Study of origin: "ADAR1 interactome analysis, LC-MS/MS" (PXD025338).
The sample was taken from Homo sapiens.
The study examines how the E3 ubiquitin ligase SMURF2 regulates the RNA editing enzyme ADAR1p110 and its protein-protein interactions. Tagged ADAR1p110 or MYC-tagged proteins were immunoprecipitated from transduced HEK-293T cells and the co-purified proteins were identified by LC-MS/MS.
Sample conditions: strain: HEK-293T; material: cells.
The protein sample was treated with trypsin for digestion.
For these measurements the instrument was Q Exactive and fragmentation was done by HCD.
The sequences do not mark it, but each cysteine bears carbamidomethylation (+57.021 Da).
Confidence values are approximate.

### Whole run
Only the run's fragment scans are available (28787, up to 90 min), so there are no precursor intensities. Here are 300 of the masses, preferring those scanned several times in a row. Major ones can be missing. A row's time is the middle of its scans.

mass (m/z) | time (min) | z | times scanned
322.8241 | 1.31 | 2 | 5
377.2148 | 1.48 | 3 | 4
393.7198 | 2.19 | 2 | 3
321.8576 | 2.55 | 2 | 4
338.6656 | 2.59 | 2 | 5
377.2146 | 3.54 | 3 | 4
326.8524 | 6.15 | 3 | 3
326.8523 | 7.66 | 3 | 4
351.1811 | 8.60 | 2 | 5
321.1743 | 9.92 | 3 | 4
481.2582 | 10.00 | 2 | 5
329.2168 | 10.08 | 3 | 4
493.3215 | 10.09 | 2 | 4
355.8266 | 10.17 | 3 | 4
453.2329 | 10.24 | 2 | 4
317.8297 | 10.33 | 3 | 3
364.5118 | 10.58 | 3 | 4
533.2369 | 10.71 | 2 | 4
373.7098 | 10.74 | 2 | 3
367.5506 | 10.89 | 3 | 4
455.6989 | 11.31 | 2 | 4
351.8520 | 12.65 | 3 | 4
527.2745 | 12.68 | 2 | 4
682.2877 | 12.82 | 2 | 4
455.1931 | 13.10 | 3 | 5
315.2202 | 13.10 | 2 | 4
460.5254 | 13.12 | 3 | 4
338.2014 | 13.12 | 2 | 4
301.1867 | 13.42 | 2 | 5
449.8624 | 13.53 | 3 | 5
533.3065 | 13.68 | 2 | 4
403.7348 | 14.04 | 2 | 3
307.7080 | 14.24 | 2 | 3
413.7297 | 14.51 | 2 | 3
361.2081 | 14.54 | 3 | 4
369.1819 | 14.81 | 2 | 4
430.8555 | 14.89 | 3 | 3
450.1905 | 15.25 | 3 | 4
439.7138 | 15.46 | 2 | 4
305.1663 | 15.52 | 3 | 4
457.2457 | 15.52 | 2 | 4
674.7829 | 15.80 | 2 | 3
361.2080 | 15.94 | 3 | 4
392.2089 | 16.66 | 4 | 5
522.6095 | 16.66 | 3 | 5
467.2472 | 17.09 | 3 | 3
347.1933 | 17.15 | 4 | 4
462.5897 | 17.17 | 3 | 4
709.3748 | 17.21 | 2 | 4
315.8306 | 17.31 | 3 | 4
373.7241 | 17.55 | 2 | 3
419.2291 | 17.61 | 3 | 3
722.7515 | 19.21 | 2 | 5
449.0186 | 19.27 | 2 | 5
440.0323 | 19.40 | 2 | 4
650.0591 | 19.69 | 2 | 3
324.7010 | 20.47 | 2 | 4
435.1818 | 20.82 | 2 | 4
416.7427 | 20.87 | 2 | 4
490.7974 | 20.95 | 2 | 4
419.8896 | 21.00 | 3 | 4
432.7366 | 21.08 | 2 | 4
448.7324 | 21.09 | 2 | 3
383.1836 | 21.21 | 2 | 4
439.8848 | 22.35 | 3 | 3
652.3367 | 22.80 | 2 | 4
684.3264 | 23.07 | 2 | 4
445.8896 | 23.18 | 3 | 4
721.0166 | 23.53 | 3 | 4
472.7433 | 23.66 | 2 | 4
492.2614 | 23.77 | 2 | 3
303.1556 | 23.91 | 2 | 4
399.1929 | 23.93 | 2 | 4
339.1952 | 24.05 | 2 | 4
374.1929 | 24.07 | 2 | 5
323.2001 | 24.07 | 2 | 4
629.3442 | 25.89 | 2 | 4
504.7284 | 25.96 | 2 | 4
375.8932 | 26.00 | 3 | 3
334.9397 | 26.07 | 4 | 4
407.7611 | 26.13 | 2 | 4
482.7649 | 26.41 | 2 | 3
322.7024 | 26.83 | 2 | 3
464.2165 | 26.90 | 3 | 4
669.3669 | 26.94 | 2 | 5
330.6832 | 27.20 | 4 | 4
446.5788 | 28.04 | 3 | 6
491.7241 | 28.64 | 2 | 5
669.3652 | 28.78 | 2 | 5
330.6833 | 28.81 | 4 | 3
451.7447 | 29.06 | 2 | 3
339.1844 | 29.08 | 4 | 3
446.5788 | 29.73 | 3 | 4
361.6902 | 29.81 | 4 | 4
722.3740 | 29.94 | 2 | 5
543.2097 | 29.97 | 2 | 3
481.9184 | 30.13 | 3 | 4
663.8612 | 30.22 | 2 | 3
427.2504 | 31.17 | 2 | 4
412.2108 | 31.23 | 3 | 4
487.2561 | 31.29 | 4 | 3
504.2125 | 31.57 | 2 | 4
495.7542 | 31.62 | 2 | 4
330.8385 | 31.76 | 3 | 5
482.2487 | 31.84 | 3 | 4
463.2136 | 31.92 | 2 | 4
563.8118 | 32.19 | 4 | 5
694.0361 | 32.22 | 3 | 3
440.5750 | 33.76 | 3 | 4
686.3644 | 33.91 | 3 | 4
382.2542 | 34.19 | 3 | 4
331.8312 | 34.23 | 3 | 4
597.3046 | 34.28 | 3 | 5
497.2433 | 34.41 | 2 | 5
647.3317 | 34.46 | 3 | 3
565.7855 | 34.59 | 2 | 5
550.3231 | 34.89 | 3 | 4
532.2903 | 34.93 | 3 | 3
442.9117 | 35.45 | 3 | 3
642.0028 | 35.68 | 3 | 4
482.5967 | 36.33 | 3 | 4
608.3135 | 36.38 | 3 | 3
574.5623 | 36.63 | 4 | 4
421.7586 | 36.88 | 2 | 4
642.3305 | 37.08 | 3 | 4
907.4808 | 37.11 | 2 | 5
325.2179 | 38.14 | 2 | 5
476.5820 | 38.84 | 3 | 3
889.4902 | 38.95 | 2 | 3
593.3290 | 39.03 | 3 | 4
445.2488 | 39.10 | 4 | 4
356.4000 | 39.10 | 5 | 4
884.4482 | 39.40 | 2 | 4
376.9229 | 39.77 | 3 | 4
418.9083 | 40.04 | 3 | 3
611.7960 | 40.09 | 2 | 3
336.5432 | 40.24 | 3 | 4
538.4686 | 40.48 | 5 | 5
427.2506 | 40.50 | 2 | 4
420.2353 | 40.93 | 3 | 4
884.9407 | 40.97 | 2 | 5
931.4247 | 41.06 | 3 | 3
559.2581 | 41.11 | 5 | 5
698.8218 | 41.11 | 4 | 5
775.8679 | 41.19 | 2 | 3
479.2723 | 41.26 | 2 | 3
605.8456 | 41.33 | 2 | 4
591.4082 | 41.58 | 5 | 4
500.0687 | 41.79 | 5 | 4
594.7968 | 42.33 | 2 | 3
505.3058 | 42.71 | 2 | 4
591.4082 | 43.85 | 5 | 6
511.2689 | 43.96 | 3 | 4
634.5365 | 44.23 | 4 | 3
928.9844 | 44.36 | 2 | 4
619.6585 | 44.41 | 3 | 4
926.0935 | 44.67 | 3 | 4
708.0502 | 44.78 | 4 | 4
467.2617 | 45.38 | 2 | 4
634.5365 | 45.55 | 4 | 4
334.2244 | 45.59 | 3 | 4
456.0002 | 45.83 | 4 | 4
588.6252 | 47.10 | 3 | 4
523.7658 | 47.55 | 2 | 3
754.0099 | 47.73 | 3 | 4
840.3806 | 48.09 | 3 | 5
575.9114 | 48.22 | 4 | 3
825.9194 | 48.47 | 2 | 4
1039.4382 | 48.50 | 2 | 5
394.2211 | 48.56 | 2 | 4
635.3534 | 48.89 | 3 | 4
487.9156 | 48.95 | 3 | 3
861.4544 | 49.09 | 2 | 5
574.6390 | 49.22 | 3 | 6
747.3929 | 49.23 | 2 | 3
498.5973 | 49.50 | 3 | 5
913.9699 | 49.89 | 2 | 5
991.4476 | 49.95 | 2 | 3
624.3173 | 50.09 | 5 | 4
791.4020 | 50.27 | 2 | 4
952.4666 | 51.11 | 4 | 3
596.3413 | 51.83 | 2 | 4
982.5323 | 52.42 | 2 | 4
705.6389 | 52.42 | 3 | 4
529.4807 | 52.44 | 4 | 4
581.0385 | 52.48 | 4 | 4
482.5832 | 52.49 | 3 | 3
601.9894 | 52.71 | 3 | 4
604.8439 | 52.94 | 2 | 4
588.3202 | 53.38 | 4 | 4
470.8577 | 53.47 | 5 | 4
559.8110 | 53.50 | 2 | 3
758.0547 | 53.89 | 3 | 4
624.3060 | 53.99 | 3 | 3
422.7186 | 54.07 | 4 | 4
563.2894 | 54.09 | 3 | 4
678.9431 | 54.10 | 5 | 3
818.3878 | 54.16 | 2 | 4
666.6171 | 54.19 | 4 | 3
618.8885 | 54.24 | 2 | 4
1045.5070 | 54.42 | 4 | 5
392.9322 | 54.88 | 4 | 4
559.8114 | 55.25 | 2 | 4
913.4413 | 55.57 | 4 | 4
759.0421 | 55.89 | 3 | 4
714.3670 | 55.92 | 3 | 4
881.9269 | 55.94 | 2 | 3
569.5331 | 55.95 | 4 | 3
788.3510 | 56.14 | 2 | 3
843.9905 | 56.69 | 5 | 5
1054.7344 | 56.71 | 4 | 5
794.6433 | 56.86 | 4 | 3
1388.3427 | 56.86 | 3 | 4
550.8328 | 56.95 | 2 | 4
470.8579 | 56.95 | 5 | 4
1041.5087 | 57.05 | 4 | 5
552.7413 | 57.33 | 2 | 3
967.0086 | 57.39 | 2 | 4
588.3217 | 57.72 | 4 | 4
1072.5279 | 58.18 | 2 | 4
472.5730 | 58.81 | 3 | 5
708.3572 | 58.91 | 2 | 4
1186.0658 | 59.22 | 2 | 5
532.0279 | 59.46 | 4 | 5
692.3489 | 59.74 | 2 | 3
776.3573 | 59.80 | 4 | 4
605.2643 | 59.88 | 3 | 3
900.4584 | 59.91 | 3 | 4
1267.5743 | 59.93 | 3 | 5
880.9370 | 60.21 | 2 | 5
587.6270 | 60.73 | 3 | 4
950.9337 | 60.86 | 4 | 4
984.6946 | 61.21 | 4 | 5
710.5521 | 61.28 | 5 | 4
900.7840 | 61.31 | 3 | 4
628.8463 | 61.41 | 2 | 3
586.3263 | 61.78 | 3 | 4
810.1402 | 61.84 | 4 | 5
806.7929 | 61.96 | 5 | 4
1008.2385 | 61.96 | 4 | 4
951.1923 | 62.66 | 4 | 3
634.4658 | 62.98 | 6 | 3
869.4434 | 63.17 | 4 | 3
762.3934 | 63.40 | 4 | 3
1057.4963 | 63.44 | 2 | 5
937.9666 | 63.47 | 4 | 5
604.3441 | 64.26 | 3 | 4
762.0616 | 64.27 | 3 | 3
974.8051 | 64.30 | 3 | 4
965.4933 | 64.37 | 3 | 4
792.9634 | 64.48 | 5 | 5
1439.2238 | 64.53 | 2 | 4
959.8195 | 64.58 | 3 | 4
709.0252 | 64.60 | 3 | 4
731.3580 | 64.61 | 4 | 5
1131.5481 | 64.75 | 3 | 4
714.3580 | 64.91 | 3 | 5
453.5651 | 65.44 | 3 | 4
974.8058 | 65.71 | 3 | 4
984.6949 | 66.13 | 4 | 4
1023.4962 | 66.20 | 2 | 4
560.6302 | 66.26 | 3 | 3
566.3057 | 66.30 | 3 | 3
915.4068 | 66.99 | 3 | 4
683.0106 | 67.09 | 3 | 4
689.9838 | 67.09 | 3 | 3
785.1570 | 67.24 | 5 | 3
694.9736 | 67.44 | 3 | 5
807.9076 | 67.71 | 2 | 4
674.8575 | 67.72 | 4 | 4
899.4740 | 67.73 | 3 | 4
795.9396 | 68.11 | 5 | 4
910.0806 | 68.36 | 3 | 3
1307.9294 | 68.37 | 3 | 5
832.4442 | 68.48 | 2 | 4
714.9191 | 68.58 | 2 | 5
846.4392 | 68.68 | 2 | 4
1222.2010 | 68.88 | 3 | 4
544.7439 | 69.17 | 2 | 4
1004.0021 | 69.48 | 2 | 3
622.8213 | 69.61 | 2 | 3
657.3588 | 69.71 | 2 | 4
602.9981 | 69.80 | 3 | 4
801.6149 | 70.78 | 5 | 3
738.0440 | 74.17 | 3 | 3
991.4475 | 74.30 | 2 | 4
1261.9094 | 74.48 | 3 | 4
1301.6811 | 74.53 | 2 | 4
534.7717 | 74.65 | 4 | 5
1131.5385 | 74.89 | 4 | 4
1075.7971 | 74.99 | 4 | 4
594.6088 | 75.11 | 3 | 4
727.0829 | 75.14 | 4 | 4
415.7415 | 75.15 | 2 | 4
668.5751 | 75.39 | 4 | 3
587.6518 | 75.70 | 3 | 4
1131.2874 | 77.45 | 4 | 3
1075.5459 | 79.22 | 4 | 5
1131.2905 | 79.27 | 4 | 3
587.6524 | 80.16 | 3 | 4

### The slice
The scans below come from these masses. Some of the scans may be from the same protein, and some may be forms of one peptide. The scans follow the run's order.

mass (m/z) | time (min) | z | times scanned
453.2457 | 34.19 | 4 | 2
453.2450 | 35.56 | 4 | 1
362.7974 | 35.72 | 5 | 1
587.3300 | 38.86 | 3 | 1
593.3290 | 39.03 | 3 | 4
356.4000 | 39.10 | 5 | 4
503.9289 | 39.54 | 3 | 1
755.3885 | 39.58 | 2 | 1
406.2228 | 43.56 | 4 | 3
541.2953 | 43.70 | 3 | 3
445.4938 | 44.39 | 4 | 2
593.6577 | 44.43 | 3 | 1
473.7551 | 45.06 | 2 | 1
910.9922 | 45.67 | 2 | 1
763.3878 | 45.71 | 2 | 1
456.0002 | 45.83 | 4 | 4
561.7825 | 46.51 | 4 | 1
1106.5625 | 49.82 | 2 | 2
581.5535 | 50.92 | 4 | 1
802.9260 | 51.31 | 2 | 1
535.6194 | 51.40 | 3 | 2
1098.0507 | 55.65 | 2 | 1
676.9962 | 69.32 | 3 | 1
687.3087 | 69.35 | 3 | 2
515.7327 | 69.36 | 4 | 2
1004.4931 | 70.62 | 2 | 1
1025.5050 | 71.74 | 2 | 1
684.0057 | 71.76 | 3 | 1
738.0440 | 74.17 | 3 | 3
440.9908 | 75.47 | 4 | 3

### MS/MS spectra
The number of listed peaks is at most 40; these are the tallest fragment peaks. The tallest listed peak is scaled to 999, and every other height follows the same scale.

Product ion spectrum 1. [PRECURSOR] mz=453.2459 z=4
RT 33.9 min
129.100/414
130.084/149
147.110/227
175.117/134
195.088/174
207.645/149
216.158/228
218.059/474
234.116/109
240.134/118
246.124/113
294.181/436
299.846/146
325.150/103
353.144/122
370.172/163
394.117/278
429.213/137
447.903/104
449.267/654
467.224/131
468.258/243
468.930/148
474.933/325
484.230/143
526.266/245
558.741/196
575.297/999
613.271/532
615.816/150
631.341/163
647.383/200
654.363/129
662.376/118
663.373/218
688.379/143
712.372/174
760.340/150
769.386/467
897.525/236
Proposed sequence: QGTTPPIW[Dioxidation]HLTDKKR, weak, 40%; or something else, weak, 60%
From: Double-stranded RNA-specific adenosine deaminase (ADAR, P55265), if the peptide is right
Peaks accounted for: y1 175.117; y3-17^2 207.645; y3^2 216.158; y7^3 299.846; b4-18 370.172; internal PIW[Dioxidation] 429.213; y7^2 449.267; b5-18 467.224; y11^3 474.933; internal PPIW[Dioxidation] 526.266; y5 647.383; y10-18^2 654.363; y10^2 663.373; y7 897.525

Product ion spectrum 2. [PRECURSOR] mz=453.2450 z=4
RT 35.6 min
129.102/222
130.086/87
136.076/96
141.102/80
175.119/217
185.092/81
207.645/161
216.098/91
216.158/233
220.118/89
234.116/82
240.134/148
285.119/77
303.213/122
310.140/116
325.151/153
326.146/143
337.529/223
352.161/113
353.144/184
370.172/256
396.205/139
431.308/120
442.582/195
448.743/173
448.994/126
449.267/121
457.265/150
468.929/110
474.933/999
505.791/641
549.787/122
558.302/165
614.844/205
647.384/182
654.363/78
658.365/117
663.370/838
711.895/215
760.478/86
Proposed sequence: QGTTPPIW[Dioxidation]HLTDKKR, strong, 90%
From: Double-stranded RNA-specific adenosine deaminase (ADAR, P55265)
Peaks accounted for: y1 175.119; y3-17^2 207.645; y3^2 216.158; y2 303.213; b4-18 370.172; y3 431.308; y10^3 442.582; prec-18^4 448.743; prec-17^4 448.994; y7^2 449.267; y11^3 474.933; y8-17^2 549.787; y8^2 558.302; y9^2 614.844; y5 647.384; y10-18^2 654.363; y10^2 663.370; y11^2 711.895

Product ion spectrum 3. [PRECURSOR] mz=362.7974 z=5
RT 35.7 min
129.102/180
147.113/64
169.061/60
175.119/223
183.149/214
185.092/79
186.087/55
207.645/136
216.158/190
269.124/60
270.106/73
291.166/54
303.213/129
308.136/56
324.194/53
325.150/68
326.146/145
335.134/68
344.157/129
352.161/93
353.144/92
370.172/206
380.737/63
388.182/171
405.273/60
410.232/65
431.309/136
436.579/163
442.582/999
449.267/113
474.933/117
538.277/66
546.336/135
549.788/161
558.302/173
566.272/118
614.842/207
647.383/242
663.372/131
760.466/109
The same neutral mass as scan 2, in a different charge state and at about the same time. Shared peaks include that scan's y3^2, y5, y7^2, y8^2, y9^2, y10^2, y10^3 and y11^3.
Proposed sequence: QGTTPPIW[Dioxidation]HLTDKKR, strong, 90%
From: Double-stranded RNA-specific adenosine deaminase (ADAR, P55265)
Peaks accounted for: b2-17 169.061; y1 175.119; b2 186.087; y3-17^2 207.645; y3^2 216.158; b3-18 269.124; b3-17 270.106; y2 303.213; y5^2 324.194; b4-18 370.172; y6^2 380.737; b4 388.182; y9^3 410.232; y3 431.309; y10^3 442.582; y7^2 449.267; y11^3 474.933; y4 546.336; y8-17^2 549.788; y8^2 558.302; internal PIW[Dioxidation]H 566.272; y9^2 614.842; y5 647.383; y10^2 663.372; y6 760.466

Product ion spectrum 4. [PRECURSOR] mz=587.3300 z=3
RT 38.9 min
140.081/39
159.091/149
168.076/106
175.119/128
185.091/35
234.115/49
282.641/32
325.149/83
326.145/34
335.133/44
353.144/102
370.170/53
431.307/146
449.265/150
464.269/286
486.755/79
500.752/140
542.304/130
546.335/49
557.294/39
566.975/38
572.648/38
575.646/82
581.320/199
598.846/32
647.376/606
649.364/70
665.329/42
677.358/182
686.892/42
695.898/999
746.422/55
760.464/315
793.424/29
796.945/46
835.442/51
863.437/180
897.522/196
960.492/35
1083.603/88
Proposed sequence: QGT[Dehydrated]TPPIWHLTDKKR, weak, 50%; or something else, weak, 50%
From: Double-stranded RNA-specific adenosine deaminase (ADAR, P55265), if the peptide is right
Peaks accounted for: Imm-W 159.091; b2-18 168.076; y1 175.119; internal T[Dehydrated]T 185.091; b4-17 353.144; b4 370.170; y3 431.307; y7^2 449.265; b9^2 500.752; y8^2 542.304; y4 546.335; b10^2 557.294; prec-18^3 581.320; y9^2 598.846; y5 647.376; a7 649.364; b12^2 665.329; b7 677.358; y11-18^2 686.892; y11^2 695.898; y12^2 746.422; y6 760.464; b14^2 793.424; a8 835.442; b8 863.437; y7 897.522; y8 1083.603

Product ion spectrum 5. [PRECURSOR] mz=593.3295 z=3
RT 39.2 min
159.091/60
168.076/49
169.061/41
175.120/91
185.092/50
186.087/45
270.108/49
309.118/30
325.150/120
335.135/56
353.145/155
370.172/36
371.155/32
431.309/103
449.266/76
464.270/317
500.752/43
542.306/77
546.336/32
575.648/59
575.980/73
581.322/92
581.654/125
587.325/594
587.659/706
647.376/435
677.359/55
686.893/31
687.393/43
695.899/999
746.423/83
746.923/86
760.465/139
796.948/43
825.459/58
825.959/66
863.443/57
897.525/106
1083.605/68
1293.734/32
Against scan 3, the neutral mass is about 31.98 Da lighter. Shared peaks include that scan's b2, y1, y3, y4, y5, y6 and y7^2. Shifted by that mass, divided by the ion's charge: that scan's y8^2 to 542.306.
Proposed sequence: QGTTPPIWHLTDKKR, very strong, 99%
From: Double-stranded RNA-specific adenosine deaminase (ADAR, P55265)
Peaks accounted for: Imm-W 159.091; b2-18 168.076; b2-17 169.061; y1 175.120; b2 186.087; b3-17 270.108; b4-18 370.172; b4-17 371.155; y3 431.309; y7^2 449.266; b9-18^2 500.752; y8^2 542.306; y4 546.336; prec-18^3 587.325; prec-17^3 587.659; y5 647.376; b7-18 677.359; y11-18^2 686.893; y11-17^2 687.393; y11^2 695.899; y12^2 746.423; y12^2 isotope 746.923; y6 760.465; y13^2 796.948; y14^2 825.459; y14^2 isotope 825.959; b8-18 863.443; y7 897.525; y8 1083.605; y10 1293.734

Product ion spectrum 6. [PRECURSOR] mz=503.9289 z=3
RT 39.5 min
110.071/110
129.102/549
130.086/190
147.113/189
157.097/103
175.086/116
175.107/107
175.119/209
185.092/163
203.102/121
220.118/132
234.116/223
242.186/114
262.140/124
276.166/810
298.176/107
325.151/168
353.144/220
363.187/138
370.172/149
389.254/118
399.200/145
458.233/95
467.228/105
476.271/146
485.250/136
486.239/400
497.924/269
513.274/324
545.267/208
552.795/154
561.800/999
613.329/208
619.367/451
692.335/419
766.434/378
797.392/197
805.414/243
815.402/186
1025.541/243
Relative to scan 5, this peptide measures about 268.20 Da lighter. Shifted by that mass, divided by the ion's charge: scan 5's y8 to 815.402 (y6 here), y10 to 1025.541 (y8 here), y11^2 to 561.800 (y9^2 here).
Proposed sequence: QGTTPPIW[Oxidation]HLTDK, strong, 90%
From: Double-stranded RNA-specific adenosine deaminase (ADAR, P55265)
Peaks accounted for: Imm-H 110.071; y1-18 129.102; y1-17 130.086; y1 147.113; internal TT-28 175.107; internal TT-18 185.092; internal TT 203.102; y2 262.140; y3 363.187; b4-18 370.172; y6-18^2 399.200; b5-18 467.228; y4 476.271; prec-18^3 497.924; y8^2 513.274; y9-18^2 552.795; y9^2 561.800; y5 613.329; y6-18 797.392; y6 815.402; y8 1025.541

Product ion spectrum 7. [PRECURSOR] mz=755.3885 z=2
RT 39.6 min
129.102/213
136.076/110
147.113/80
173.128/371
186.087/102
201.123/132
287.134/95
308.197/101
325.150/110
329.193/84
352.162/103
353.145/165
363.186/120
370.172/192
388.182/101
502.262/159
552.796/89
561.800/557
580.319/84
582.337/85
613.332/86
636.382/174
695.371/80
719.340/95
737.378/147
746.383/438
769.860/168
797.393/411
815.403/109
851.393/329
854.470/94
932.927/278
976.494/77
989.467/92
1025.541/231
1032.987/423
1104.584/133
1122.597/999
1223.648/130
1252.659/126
Same neutral mass as scan 6, in a different charge state and at about the same time. The peaks in common include scan 6's y1, y3, y5, y6, y8 and y9^2.
Proposed sequence: QGTTPPIW[Oxidation]HLTDK, strong, 90%
From: Double-stranded RNA-specific adenosine deaminase (ADAR, P55265)
Peaks accounted for: y1-18 129.102; y1 147.113; b2 186.087; b3 287.134; internal PPI 308.197; y3 363.186; b4-18 370.172; b4 388.182; y9-18^2 552.796; y9^2 561.800; y5 613.332; b7 695.371; prec-18^2 746.383; y6-18 797.393; y6 815.403; y8 1025.541; y9-18 1104.584; y9 1122.597; y10 1223.648

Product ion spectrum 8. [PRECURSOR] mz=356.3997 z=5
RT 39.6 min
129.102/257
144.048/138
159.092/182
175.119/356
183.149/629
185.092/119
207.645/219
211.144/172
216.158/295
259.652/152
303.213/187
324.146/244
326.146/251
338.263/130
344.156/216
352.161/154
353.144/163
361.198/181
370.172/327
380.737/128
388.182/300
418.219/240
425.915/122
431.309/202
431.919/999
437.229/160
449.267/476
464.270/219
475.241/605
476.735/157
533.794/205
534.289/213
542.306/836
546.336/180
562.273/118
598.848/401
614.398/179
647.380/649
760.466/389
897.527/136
The same neutral mass as scan 5, at another charge and at about the same time. Recurring here: scan 5's y1, y3, y4, y5, y6, y7, y7^2 and y8^2.
Proposed sequence: QGTTPPIWHLTDKKR, very strong, 99%
From: Double-stranded RNA-specific adenosine deaminase (ADAR, P55265)
Peaks accounted for: Imm-W 159.092; y1 175.119; internal PI-28 183.149; y3-17^2 207.645; internal PI 211.144; y3^2 216.158; y2 303.213; internal WH 324.146; b4-18 370.172; y6^2 380.737; b4 388.182; y3 431.309; y10^3 431.919; internal IWH 437.229; y7^2 449.267; y11^3 464.270; y8-17^2 533.794; y8^2 542.306; y4 546.336; y9^2 598.848; y5 647.380; y6 760.466; y7 897.527

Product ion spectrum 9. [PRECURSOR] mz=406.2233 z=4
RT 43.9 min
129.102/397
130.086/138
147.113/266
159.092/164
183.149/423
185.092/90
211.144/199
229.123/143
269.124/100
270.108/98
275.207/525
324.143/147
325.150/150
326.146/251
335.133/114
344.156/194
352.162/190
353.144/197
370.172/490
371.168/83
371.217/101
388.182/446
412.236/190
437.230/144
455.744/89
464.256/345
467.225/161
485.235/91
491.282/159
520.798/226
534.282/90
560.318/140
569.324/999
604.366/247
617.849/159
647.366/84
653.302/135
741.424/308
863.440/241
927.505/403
Compared with scan 8, the neutral mass is about 156.10 Da lighter. The peaks in common include scan 8's b4. Shifted by that mass: that scan's y2 to 147.113 (y1 here), y3 to 275.207 (y2 here), y5 to 491.282 (y4 here), y6 to 604.366 (y5 here), y7 to 741.424 (y6 here).
Proposed sequence: QGTTPPIWHLTDKK, very strong, 99%
From: Double-stranded RNA-specific adenosine deaminase (ADAR, P55265)
Peaks accounted for: y1-18 129.102; y1-17 130.086; y1 147.113; Imm-W 159.092; internal PI-28 183.149; internal PI 211.144; b3-18 269.124; b3-17 270.108; y2 275.207; internal WH 324.143; b4-18 370.172; y6^2 371.217; b4 388.182; y10^3 412.236; internal IWH 437.230; y7-17^2 455.744; y7^2 464.256; b5-18 467.225; b5 485.235; y4 491.282; y8^2 520.798; internal PIWH 534.282; y9-18^2 560.318; y9^2 569.324; y5 604.366; y10^2 617.849; internal PIWHL 647.366; y6 741.424; b8-18 863.440; y7 927.505

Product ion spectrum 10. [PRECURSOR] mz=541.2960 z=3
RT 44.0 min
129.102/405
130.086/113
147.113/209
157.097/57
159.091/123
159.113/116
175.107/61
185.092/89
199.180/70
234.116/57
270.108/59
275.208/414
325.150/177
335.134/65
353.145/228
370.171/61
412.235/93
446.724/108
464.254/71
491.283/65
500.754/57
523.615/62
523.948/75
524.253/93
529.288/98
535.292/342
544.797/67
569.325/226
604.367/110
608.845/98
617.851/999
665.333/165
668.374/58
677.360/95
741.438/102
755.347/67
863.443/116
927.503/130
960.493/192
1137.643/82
The same neutral mass as scan 9, at another charge and at about the same time. Shared peaks include that scan's y1, y2, y4, y5, y7, y7^2, y9^2 and y10^2.
Proposed sequence: QGTTPPIWHLTDKK, very strong, 99%
From: Double-stranded RNA-specific adenosine deaminase (ADAR, P55265)
Peaks accounted for: y1-18 129.102; y1-17 130.086; y1 147.113; Imm-W 159.091; b3-17 270.108; y2 275.208; b4-18 370.171; y7^2 464.254; y4 491.283; b9-18^2 500.754; prec-18^3 535.292; y9^2 569.325; y5 604.367; y10-18^2 608.845; y10^2 617.851; b12-18^2 665.333; y11^2 668.374; b7-18 677.360; b8-18 863.443; y7 927.503; y9 1137.643

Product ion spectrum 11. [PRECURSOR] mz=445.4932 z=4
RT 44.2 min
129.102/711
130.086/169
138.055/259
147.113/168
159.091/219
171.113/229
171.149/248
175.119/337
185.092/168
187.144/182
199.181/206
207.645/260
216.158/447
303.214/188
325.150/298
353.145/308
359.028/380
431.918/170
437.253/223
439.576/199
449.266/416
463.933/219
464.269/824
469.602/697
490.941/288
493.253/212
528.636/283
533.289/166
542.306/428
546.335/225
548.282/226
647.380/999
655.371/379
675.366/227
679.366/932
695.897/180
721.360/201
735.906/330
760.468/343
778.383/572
Compared with scan 5, the neutral mass is about 0.98 Da heavier. The peaks in common include that scan's y1, y4, y5, y6, y7^2, y8^2 and y11^2.
Proposed sequence: Q[Deamidated]GTTPPIWHLTDKKR, strong, 90%; or QGTTPPIWHLTDKKR as its M+1 isotope, very weak, 5%
From: Double-stranded RNA-specific adenosine deaminase (ADAR, P55265)
Fragments explained for the leading candidate: Imm-W 159.091; y1 175.119; y3-17^2 207.645; y3^2 216.158; y2 303.214; y10^3 431.918; y7^2 449.266; y11^3 464.269; y8^2 542.306; y4 546.335; y5 647.380; y11^2 695.897; y6 760.468

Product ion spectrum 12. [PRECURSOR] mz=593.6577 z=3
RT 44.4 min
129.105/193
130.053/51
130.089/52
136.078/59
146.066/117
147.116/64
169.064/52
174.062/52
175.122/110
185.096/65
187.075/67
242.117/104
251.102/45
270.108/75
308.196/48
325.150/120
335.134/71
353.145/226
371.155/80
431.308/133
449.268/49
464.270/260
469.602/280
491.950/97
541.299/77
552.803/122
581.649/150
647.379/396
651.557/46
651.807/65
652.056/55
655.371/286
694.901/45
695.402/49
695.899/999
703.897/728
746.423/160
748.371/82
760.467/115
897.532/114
The same neutral mass as scan 11, in a different charge state and at about the same time. Recurring here: that scan's y1, y5, y6, y7^2 and y11^2.
Proposed sequence: Q[Deamidated]GTTPPIWHLTDKKR, strong, 95%
From: Double-stranded RNA-specific adenosine deaminase (ADAR, P55265)
Peaks accounted for: b2-18 169.064; y1 175.122; b2 187.075; b3-18 270.108; internal PPI 308.196; b4-18 371.155; y3 431.308; y7^2 449.268; y5 647.379; y11^2 695.899; y12^2 746.423; y6 760.467; y7 897.532

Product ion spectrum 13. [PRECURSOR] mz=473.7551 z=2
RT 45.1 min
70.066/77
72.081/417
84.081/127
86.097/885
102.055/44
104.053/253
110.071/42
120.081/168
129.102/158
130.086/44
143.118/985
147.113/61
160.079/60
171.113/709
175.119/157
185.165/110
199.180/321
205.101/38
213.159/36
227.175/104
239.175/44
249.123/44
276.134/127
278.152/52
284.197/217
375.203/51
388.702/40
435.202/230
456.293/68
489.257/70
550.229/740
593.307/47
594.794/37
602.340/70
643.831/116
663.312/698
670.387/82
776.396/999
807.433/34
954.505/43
Proposed sequence: AVLIDMER, very strong, 99%
From: Double-stranded RNA-specific adenosine deaminase (ADAR, P55265)
Peaks accounted for: Imm-V 72.081; Imm-L/I 86.097; Imm-E 102.055; Imm-M 104.053; a2 143.118; b2 171.113; y1 175.119; internal VL-28 185.165; internal LI-28 199.180; internal VL 213.159; internal LI 227.175; b3 284.197; y6^2 388.702; y3 435.202; y4 550.229; y5 663.312; y6 776.396

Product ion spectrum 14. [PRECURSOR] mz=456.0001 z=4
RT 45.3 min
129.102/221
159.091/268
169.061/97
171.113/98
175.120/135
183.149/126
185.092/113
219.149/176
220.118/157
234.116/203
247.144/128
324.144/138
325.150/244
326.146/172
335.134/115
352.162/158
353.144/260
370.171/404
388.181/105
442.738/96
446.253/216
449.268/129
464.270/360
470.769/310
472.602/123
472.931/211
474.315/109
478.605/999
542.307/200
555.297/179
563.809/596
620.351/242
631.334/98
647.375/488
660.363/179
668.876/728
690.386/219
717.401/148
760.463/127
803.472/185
Compared with scan 5, this peptide measures about 43.00 Da heavier. Recurring here: scan 5's y1. Moved by the same mass, divided by the ion's charge: scan 5's y3 to 474.315, y5 to 690.386, y6 to 803.472, y7^2 to 470.769, y8^2 to 563.809.
Proposed sequence: QGTTPPIWHLTDK[Carbamyl]KR, weak, 50%; or QGTTPPIWHLTDKK[Carbamyl]R, very weak, 35%
From: Double-stranded RNA-specific adenosine deaminase (ADAR, P55265)
Fragments explained for the leading candidate: Imm-W 159.091; b2-17 169.061; y1 175.120; internal WH 324.144; b4-18 370.171; b4 388.181; y10^3 446.253; y7^2 470.769; y3 474.315; y11^3 478.605; y8-17^2 555.297; y8^2 563.809; y9^2 620.351; internal PPIWH 631.334; y10-17^2 660.363; y10^2 668.876; y5 690.386; y11^2 717.401; y6 803.472

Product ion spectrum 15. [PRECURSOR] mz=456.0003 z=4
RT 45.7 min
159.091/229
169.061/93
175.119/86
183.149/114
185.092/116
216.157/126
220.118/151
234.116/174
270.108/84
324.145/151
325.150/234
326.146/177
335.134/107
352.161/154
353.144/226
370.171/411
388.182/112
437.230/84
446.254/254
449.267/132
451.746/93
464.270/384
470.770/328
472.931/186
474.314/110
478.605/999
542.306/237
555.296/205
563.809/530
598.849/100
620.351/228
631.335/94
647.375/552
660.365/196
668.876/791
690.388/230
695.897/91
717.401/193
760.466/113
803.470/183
Proposed sequence: QGTTPPIWHLTDK[Carbamyl]KR, weak, 50%; or QGTTPPIWHLTDKK[Carbamyl]R, weak, 40%
From: Double-stranded RNA-specific adenosine deaminase (ADAR, P55265)
Fragments explained for the leading candidate: Imm-W 159.091; b2-17 169.061; y1 175.119; b3-17 270.108; internal WH 324.145; b4-18 370.171; b4 388.182; internal IWH 437.230; y10^3 446.254; prec-17^4 451.746; y7^2 470.770; y3 474.314; y11^3 478.605; y8-17^2 555.296; y8^2 563.809; y9^2 620.351; internal PPIWH 631.335; y10-17^2 660.365; y10^2 668.876; y5 690.388; y11^2 717.401; y6 803.470

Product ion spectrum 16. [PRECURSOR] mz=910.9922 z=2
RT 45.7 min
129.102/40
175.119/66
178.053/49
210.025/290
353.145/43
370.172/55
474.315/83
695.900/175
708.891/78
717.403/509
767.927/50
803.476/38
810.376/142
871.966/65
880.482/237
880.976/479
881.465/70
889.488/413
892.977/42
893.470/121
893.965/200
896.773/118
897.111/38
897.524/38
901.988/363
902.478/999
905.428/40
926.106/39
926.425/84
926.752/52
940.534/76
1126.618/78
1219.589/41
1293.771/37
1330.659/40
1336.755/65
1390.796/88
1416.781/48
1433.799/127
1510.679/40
Proposed sequence: QGTTPPIWHLTDK[Carbamyl]KR, weak, 45%; or QGTTPPIWHLTDKK[Carbamyl]R, weak, 45%
From: Double-stranded RNA-specific adenosine deaminase (ADAR, P55265)
Fragments explained for the leading candidate: y1 175.119; b4-18 370.172; y3 474.315; y11-17^2 708.891; y11^2 717.403; y12^2 767.927; y6 803.476; b8 881.465; prec-18^2 901.988; prec-17^2 902.478; y7 940.534; y8 1126.618; b12-17 1330.659; y10 1336.755; y11-17 1416.781; y11 1433.799

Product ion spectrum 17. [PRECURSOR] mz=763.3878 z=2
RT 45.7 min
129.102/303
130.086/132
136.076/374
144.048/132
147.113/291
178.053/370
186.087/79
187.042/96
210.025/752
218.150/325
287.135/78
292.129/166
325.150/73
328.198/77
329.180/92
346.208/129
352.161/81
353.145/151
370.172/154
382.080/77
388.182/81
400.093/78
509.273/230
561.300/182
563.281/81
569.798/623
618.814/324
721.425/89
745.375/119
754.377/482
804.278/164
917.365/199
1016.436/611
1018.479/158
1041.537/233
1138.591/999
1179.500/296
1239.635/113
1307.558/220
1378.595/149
Proposed sequence: QGTTPPIW[Dioxidation]HLTDK, very weak, 35%; or something else, moderate, 65%
From: Double-stranded RNA-specific adenosine deaminase (ADAR, P55265), if the peptide is right
Peaks accounted for: y1-18 129.102; y1-17 130.086; y1 147.113; b2 186.087; b3 287.135; b4-18 370.172; b4 388.182; y9^2 569.798; prec-18^2 754.377; y8 1041.537; y9 1138.591; y10 1239.635

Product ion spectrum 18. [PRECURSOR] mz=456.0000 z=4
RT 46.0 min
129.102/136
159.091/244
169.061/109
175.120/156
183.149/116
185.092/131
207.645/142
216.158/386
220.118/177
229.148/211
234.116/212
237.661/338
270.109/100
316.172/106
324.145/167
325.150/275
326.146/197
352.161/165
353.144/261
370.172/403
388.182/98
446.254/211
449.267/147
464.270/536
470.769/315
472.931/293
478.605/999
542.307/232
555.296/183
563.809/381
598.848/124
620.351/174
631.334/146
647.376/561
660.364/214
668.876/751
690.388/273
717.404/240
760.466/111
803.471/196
Relative to scan 5, the neutral mass is about 43.00 Da heavier. Recurring here: that scan's y1. Moved by the same mass, divided by the ion's charge: that scan's y5 to 690.388, y6 to 803.471, y7^2 to 470.769, y8^2 to 563.809, y11^2 to 717.404.
Proposed sequence: QGTTPPIWHLTDK[Carbamyl]KR, weak, 55%; or QGTTPPIWHLTDKK[Carbamyl]R, very weak, 35%; or something else, very weak, 10%
From: Double-stranded RNA-specific adenosine deaminase (ADAR, P55265)
Fragments explained for the leading candidate: Imm-W 159.091; b2-17 169.061; y1 175.120; y3-17^2 229.148; y3^2 237.661; b3-17 270.109; internal WH 324.145; b4-18 370.172; b4 388.182; y10^3 446.254; y7^2 470.769; y11^3 478.605; y8-17^2 555.296; y8^2 563.809; y9^2 620.351; internal PPIWH 631.334; y10-17^2 660.364; y10^2 668.876; y5 690.388; y11^2 717.404; y6 803.471

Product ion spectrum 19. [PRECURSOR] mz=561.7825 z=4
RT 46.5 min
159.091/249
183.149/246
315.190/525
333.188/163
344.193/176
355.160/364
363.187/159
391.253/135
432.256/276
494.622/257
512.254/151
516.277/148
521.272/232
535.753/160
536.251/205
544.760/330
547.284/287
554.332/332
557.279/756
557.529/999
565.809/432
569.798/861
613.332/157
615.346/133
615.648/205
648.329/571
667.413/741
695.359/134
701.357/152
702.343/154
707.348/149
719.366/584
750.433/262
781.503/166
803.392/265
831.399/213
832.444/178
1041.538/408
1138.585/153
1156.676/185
Proposed sequence: QGDVYRQGTTPPIW[Dioxidation]HLTDK, weak, 40%; or something else, weak, 60%
From: Double-stranded RNA-specific adenosine deaminase (ADAR, P55265), if the peptide is right
Peaks accounted for: Imm-W 159.091; y3 363.187; y8^2 521.272; b10-18^2 544.760; prec-18^4 557.279; prec-17^4 557.529; y9^2 569.798; y5 613.332; y15^3 615.648; y6 831.399; y8 1041.538; y9 1138.585

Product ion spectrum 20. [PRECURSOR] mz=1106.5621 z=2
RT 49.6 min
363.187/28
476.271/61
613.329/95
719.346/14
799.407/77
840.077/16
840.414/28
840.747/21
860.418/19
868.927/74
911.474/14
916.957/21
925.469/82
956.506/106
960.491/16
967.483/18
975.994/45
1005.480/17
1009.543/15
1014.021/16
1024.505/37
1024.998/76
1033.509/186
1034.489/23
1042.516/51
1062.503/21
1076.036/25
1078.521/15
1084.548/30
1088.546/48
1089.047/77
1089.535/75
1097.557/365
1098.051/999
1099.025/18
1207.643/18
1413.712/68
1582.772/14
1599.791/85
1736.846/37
Relative to scan 6, the neutral mass is about 702.34 Da heavier. The peaks in common include that scan's y3, y4 and y5.
Proposed sequence: QGDVYRQGTTPPIWHLTDK, very strong, 99%
From: Double-stranded RNA-specific adenosine deaminase (ADAR, P55265)
Peaks accounted for: y3 363.187; y4 476.271; y5 613.329; b6 719.346; y6 799.407; b15-17^2 860.418; b15^2 868.927; b16-17^2 916.957; b16^2 925.469; y16^2 956.506; b17-17^2 967.483; b17^2 975.994; b9 1005.480; y8 1009.543; y17^2 1014.021; b18-18^2 1024.505; b18-17^2 1024.998; b18^2 1033.509; prec-18^2 1097.557; prec-17^2 1098.051; y10 1207.643; b13 1413.712; b14-17 1582.772; b14 1599.791; b15 1736.846

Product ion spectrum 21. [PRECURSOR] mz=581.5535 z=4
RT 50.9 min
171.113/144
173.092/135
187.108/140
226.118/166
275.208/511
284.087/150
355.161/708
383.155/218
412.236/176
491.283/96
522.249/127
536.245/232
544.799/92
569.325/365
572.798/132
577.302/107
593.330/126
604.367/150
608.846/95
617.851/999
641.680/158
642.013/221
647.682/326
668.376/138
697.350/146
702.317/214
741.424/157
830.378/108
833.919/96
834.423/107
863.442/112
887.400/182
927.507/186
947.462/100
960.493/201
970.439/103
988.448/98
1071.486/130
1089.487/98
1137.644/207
Relative to scan 10, this peptide measures about 701.32 Da heavier. Recurring here: that scan's y2, y4, y5, y7, y9, y9^2, y10^2 and y11^2.
Proposed sequence: [Gln->pyro-Glu]-QGDVYRQGTTPPIWHLTDKK, very strong, 99%
From: Double-stranded RNA-specific adenosine deaminase (ADAR, P55265)
Peaks accounted for: y3-17^2 187.108; y2 275.208; b3 284.087; a4 355.161; b4 383.155; y10^3 412.236; y4 491.283; b10-18^2 536.245; y9^2 569.325; y15^3 593.330; y5 604.367; y10-18^2 608.846; y10^2 617.851; y16^3 647.682; y11^2 668.376; b6 702.317; y6 741.424; b7 830.378; b8 887.400; y7 927.507; b9-18 970.439; b9 988.448; b10-18 1071.486; b10 1089.487; y9 1137.644

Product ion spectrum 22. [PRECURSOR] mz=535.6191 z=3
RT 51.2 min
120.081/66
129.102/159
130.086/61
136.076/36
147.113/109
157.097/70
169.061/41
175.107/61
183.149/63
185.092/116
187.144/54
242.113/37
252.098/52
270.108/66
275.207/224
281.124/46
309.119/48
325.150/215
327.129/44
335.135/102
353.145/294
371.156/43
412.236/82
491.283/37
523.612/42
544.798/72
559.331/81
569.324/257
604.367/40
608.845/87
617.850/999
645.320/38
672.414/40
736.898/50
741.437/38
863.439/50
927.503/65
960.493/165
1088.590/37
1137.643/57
Compared with scan 9, the neutral mass is about 17.03 Da lighter. The peaks in common include scan 9's y1, y2, y4, y5, y7, y9^2 and y10^2. Shifted by that mass: scan 9's b4 to 371.156.
Proposed sequence: [Gln->pyro-Glu]-QGTTPPIWHLTDKK, very strong, 99%
From: Double-stranded RNA-specific adenosine deaminase (ADAR, P55265)
Peaks accounted for: y1-18 129.102; y1-17 130.086; y1 147.113; b2 169.061; a3 242.113; b3-18 252.098; b3 270.108; y2 275.207; b4-18 353.145; b4 371.156; y4 491.283; y9^2 569.324; y5 604.367; y10-18^2 608.845; y10^2 617.850; y7 927.503; y9 1137.643

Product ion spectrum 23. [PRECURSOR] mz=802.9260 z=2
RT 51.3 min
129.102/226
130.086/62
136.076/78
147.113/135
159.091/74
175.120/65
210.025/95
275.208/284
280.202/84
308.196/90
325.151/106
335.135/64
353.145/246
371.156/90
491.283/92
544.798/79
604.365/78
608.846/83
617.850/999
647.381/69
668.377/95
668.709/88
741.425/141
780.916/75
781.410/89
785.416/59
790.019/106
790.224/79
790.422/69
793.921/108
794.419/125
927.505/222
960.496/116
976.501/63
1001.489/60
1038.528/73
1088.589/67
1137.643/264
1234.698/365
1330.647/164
The same neutral mass as scan 22, in a different charge state and at about the same time. The peaks in common include scan 22's b4, y1, y2, y4, y5, y7, y9 and y10^2.
Proposed sequence: [Gln->pyro-Glu]-QGTTPPIWHLTDKK, very strong, 99%
From: Double-stranded RNA-specific adenosine deaminase (ADAR, P55265)
Peaks accounted for: y1-18 129.102; y1-17 130.086; y1 147.113; Imm-W 159.091; y2 275.208; internal PPI 308.196; b4-18 353.145; b4 371.156; y4 491.283; y5 604.365; y10-18^2 608.846; y10^2 617.850; y11^2 668.377; y6 741.425; prec-18^2 793.921; prec-17^2 794.419; y7 927.505; b9 1001.489; y9 1137.643; y10 1234.698; b12 1330.647

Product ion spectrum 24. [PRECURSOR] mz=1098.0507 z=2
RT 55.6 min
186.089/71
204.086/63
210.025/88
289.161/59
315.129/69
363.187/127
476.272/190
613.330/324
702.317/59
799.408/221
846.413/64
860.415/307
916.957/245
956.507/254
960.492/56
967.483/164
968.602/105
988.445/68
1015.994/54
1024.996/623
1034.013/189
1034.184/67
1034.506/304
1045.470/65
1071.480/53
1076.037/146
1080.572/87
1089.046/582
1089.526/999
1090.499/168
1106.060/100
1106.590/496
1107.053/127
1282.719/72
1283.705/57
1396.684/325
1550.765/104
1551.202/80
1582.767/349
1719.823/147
Relative to scan 20, the neutral mass is about 17.02 Da lighter. Recurring here: scan 20's y3, y4, y5, y6 and y16^2. Moved by the same mass: scan 20's b6 to 702.317, b9 to 988.445, b13 to 1396.684, b14 to 1582.767, b15 to 1719.823.
Proposed sequence: [Gln->pyro-Glu]-QGDVYRQGTTPPIWHLTDK, very strong, 99%
From: Double-stranded RNA-specific adenosine deaminase (ADAR, P55265)
Peaks accounted for: internal QG 186.089; y3 363.187; y4 476.272; y5 613.330; b6 702.317; y6 799.408; b15^2 860.415; b16^2 916.957; y16^2 956.507; b17^2 967.483; b9 988.445; b18-18^2 1015.994; b18^2 1024.996; y18-17^2 1034.013; y18-17^2 isotope 1034.506; b10-18 1071.480; prec-18^2 1089.046; prec-17^2 1089.526; y9 1106.590; b13 1396.684; b14 1582.767; b15 1719.823

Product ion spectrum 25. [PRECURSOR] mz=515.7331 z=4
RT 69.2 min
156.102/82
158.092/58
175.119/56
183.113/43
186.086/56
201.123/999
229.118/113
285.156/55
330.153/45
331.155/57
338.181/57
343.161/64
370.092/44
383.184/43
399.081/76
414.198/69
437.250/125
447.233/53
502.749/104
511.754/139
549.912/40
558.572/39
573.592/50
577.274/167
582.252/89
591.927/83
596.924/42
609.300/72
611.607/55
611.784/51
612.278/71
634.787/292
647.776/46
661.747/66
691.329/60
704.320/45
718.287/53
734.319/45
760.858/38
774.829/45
Proposed sequence: not identified

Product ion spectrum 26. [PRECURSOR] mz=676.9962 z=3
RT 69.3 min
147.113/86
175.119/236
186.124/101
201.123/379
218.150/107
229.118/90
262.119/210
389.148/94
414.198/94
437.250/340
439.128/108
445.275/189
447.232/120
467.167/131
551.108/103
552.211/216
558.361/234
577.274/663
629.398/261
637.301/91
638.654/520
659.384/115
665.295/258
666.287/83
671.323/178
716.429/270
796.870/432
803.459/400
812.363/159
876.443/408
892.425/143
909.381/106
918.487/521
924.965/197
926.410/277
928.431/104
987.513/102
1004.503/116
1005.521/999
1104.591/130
Proposed sequence: DINAVLIDMERQGDVYR with a sodium ion in place of a proton (+21.982 Da); the site is not settled, weak, 40%; or something else, weak, 60%
From: Double-stranded RNA-specific adenosine deaminase (ADAR, P55265), if the peptide is right
Peaks accounted for: y1 175.119; a2 201.123; b2 229.118; b4 414.198; y3 437.250; y7^2 447.232; y9^2 577.274; y16^3 638.654; prec-17^3 671.323; b14^2 796.870; b8 876.443; y15-17^2 892.425

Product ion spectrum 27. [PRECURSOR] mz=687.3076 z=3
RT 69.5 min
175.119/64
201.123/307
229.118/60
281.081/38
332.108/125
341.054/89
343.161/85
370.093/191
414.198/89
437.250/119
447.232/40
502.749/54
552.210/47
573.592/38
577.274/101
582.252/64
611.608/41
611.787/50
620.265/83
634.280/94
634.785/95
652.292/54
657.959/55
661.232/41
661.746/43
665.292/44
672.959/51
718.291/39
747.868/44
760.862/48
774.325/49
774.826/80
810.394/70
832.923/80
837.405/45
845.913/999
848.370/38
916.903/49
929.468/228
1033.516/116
Proposed sequence: none found

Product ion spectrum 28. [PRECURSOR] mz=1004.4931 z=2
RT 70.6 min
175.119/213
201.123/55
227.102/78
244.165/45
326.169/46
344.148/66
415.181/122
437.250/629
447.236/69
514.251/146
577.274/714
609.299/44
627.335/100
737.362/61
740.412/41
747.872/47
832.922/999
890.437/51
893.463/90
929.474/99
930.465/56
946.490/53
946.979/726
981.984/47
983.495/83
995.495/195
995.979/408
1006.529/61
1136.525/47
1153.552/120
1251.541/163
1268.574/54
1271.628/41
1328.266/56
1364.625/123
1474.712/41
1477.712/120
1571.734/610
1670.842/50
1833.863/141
Proposed sequence: DIN[Deamidated]AVLIDMERQGDVYR, very strong, 99%
From: Double-stranded RNA-specific adenosine deaminase (ADAR, P55265)
Peaks accounted for: y1 175.119; a2 201.123; b3 344.148; b4 415.181; y3 437.250; b5 514.251; y9^2 577.274; y5 609.299; b6 627.335; y6 737.362; b7 740.412; y12^2 747.872; y14^2 832.922; y15^2 890.437; y7 893.463; y16^2 946.979; prec-18^2 995.495; prec-17^2 995.979; y9-17 1136.525; y9 1153.552; y10-17 1251.541; y10 1268.574; b11 1271.628; y11-17 1364.625; y12-17 1477.712; b14 1571.734; b16 1833.863

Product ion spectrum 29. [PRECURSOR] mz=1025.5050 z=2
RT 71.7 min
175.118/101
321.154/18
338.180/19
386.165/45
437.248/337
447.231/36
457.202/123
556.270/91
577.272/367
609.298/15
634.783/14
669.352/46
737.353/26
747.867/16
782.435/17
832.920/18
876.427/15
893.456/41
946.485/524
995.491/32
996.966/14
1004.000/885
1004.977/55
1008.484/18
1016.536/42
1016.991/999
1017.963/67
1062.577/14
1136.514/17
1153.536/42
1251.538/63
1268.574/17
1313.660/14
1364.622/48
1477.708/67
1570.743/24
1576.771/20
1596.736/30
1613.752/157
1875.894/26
Relative to scan 28, the neutral mass is about 42.02 Da heavier. Recurring here: that scan's y5, y6, y7, y9, y9^2, y10, y12^2 and y14^2. Shifted by that mass: scan 28's b3 to 386.165, b4 to 457.202, b5 to 556.270, b6 to 669.352, b7 to 782.435.
Proposed sequence: [Carbamyl]-DINAVLIDMERQGDVYR, strong, 90%
From: Double-stranded RNA-specific adenosine deaminase (ADAR, P55265)
Peaks accounted for: y1 175.118; y2-17 321.154; y2 338.180; b3 386.165; y3 437.248; b4 457.202; b5 556.270; y9^2 577.272; y5 609.298; y10^2 634.783; b6 669.352; y6 737.353; y12^2 747.867; b7 782.435; y14^2 832.920; y7-17 876.427; y7 893.456; y16^2 946.485; prec-17^2 1016.991; y9-17 1136.514; y9 1153.536; y10-17 1251.538; y10 1268.574; y11-17 1364.622; y12-17 1477.708; y13-17 1576.771; b14-17 1596.736; b14 1613.752; b16 1875.894

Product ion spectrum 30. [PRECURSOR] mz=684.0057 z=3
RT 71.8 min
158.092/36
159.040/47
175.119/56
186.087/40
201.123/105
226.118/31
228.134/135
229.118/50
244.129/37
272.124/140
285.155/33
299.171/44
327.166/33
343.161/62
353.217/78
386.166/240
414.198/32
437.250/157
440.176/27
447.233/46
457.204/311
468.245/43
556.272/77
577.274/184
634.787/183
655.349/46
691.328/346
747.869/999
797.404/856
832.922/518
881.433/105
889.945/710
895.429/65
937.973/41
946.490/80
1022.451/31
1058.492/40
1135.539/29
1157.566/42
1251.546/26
The same neutral mass as scan 29, in a different charge state and at about the same time. The peaks in common include scan 29's b5, y1, y3, y9^2, y10^2, y12^2, y14^2 and y16^2.
Proposed sequence: [Carbamyl]-DINAVLIDMERQGDVYR, strong, 85%; or something else, very weak, 15%
From: Double-stranded RNA-specific adenosine deaminase (ADAR, P55265)
Peaks accounted for: y1-17 158.092; b1 159.040; y1 175.119; internal NA 186.087; internal ID-28 201.123; internal IN 228.134; internal ID 229.118; a2 244.129; b2 272.124; internal NAV 285.155; internal INA 299.171; b3 386.166; y3 437.250; b4-17 440.176; y7^2 447.233; b4 457.204; b5 556.272; y9^2 577.274; y10^2 634.787; y11^2 691.328; y12^2 747.869; y13^2 797.404; y14^2 832.922; y15-17^2 881.433; y15^2 889.945; y16-17^2 937.973; y16^2 946.490; y9-18 1135.539; y10-17 1251.546

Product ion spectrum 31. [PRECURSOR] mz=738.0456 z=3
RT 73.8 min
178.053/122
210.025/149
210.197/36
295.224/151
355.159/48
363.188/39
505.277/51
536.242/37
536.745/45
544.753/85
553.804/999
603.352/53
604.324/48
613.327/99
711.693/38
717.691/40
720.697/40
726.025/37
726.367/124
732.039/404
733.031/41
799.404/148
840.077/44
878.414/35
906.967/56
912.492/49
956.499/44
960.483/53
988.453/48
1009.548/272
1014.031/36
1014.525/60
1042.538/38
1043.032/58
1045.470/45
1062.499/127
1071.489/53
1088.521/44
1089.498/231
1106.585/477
The same neutral mass as scan 20, at another charge, but 24 min later. The peaks in common include scan 20's y3, y5, y6, y8, y16^2 and y17^2.
Proposed sequence: QGDVYRQGTTPPIWHLTDK, very strong, 99%
From: Double-stranded RNA-specific adenosine deaminase (ADAR, P55265)
Peaks accounted for: y3 363.188; y8^2 505.277; b10-18^2 544.753; y9^2 553.804; y10^2 604.324; y5 613.327; prec-18^3 732.039; y6 799.404; y15^2 906.967; y7 912.492; y16^2 956.499; b9-17 988.453; y8 1009.548; y17^2 1014.031; y17^2 isotope 1014.525; y18^2 1042.538; y18^2 isotope 1043.032; b10-18 1088.521; b10-17 1089.498; y9 1106.585

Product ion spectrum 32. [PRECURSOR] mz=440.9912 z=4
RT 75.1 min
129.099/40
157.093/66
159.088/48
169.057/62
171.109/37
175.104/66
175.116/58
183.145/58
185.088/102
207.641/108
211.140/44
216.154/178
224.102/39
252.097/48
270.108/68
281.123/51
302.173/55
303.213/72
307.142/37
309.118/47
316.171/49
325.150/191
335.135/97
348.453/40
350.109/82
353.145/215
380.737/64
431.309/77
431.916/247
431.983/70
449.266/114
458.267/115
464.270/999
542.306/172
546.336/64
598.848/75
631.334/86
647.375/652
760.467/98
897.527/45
Relative to scan 8, this peptide measures about 17.03 Da lighter. The peaks in common include scan 8's y6, y6^2, y7, y7^2, y8^2, y9^2, y10^3 and y11^3.
Proposed sequence: [Gln->pyro-Glu]-QGTTPPIWHLTDKKR, very strong, 99%
From: Double-stranded RNA-specific adenosine deaminase (ADAR, P55265)
Peaks accounted for: y1 175.116; b3-18 252.097; b3 270.108; y2 303.213; b4-18 353.145; y6^2 380.737; y3 431.309; y10^3 431.916; y7^2 449.266; y11^3 464.270; y8^2 542.306; y4 546.336; y9^2 598.848; internal PPIWH 631.334; y6 760.467; y7 897.527

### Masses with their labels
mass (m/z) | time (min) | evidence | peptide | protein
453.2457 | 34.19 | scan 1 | QGTTPPIW[Dioxidation]HLTDKKR (only a guess) | ADAR, if the peptide is right
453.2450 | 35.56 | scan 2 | QGTTPPIW[Dioxidation]HLTDKKR | ADAR
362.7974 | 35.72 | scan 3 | QGTTPPIW[Dioxidation]HLTDKKR | ADAR
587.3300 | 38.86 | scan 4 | QGT[Dehydrated]TPPIWHLTDKKR (only a guess) | ADAR, if the peptide is right
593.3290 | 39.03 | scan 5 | QGTTPPIWHLTDKKR | ADAR
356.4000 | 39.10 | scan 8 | QGTTPPIWHLTDKKR | ADAR
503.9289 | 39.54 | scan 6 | QGTTPPIW[Oxidation]HLTDK | ADAR
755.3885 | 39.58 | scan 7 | QGTTPPIW[Oxidation]HLTDK | ADAR
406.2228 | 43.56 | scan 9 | QGTTPPIWHLTDKK | ADAR
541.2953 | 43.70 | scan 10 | QGTTPPIWHLTDKK | ADAR
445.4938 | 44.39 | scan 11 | Q[Deamidated]GTTPPIWHLTDKKR | ADAR
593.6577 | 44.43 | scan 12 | Q[Deamidated]GTTPPIWHLTDKKR | ADAR
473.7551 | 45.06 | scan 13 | AVLIDMER | ADAR
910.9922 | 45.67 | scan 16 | QGTTPPIWHLTDK[Carbamyl]KR (site uncertain) | ADAR
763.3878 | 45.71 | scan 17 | QGTTPPIW[Dioxidation]HLTDK (only a guess) | ADAR, if the peptide is right
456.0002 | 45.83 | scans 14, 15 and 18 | QGTTPPIWHLTDK[Carbamyl]KR (site uncertain) | ADAR
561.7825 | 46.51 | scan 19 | QGDVYRQGTTPPIW[Dioxidation]HLTDK (only a guess) | ADAR, if the peptide is right
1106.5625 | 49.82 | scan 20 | QGDVYRQGTTPPIWHLTDK | ADAR
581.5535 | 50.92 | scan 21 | [Gln->pyro-Glu]-QGDVYRQGTTPPIWHLTDKK | ADAR
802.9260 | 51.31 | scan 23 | [Gln->pyro-Glu]-QGTTPPIWHLTDKK | ADAR
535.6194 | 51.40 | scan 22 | [Gln->pyro-Glu]-QGTTPPIWHLTDKK | ADAR
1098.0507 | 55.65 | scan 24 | [Gln->pyro-Glu]-QGDVYRQGTTPPIWHLTDK | ADAR
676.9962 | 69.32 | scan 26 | DINAVLIDMERQGDVYR + a sodium ion in place of a proton (+21.982 Da) (site open) (only a guess) | ADAR, if the peptide is right
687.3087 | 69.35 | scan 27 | no label | -
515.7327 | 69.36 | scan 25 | no label | -
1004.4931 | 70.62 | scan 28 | DIN[Deamidated]AVLIDMERQGDVYR | ADAR
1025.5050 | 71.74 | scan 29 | [Carbamyl]-DINAVLIDMERQGDVYR | ADAR
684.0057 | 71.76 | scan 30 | [Carbamyl]-DINAVLIDMERQGDVYR | ADAR
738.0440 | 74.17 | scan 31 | QGDVYRQGTTPPIWHLTDK | ADAR
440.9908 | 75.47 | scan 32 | [Gln->pyro-Glu]-QGTTPPIWHLTDKKR | ADAR

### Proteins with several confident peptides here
- Scans 2, 3, 5, 6, 7, 8, 9, 10, 11, 12, 13, 14, 15, 16, 18, 20, 21, 22, 23, 24, 28, 29, 30, 31 and 32: 7 peptides of Double-stranded RNA-specific adenosine deaminase (ADAR, P55265). These scans cover residues 329-360 of its 1226 residues. Scans 1, 4, 17, 19 and 26 may belong here too.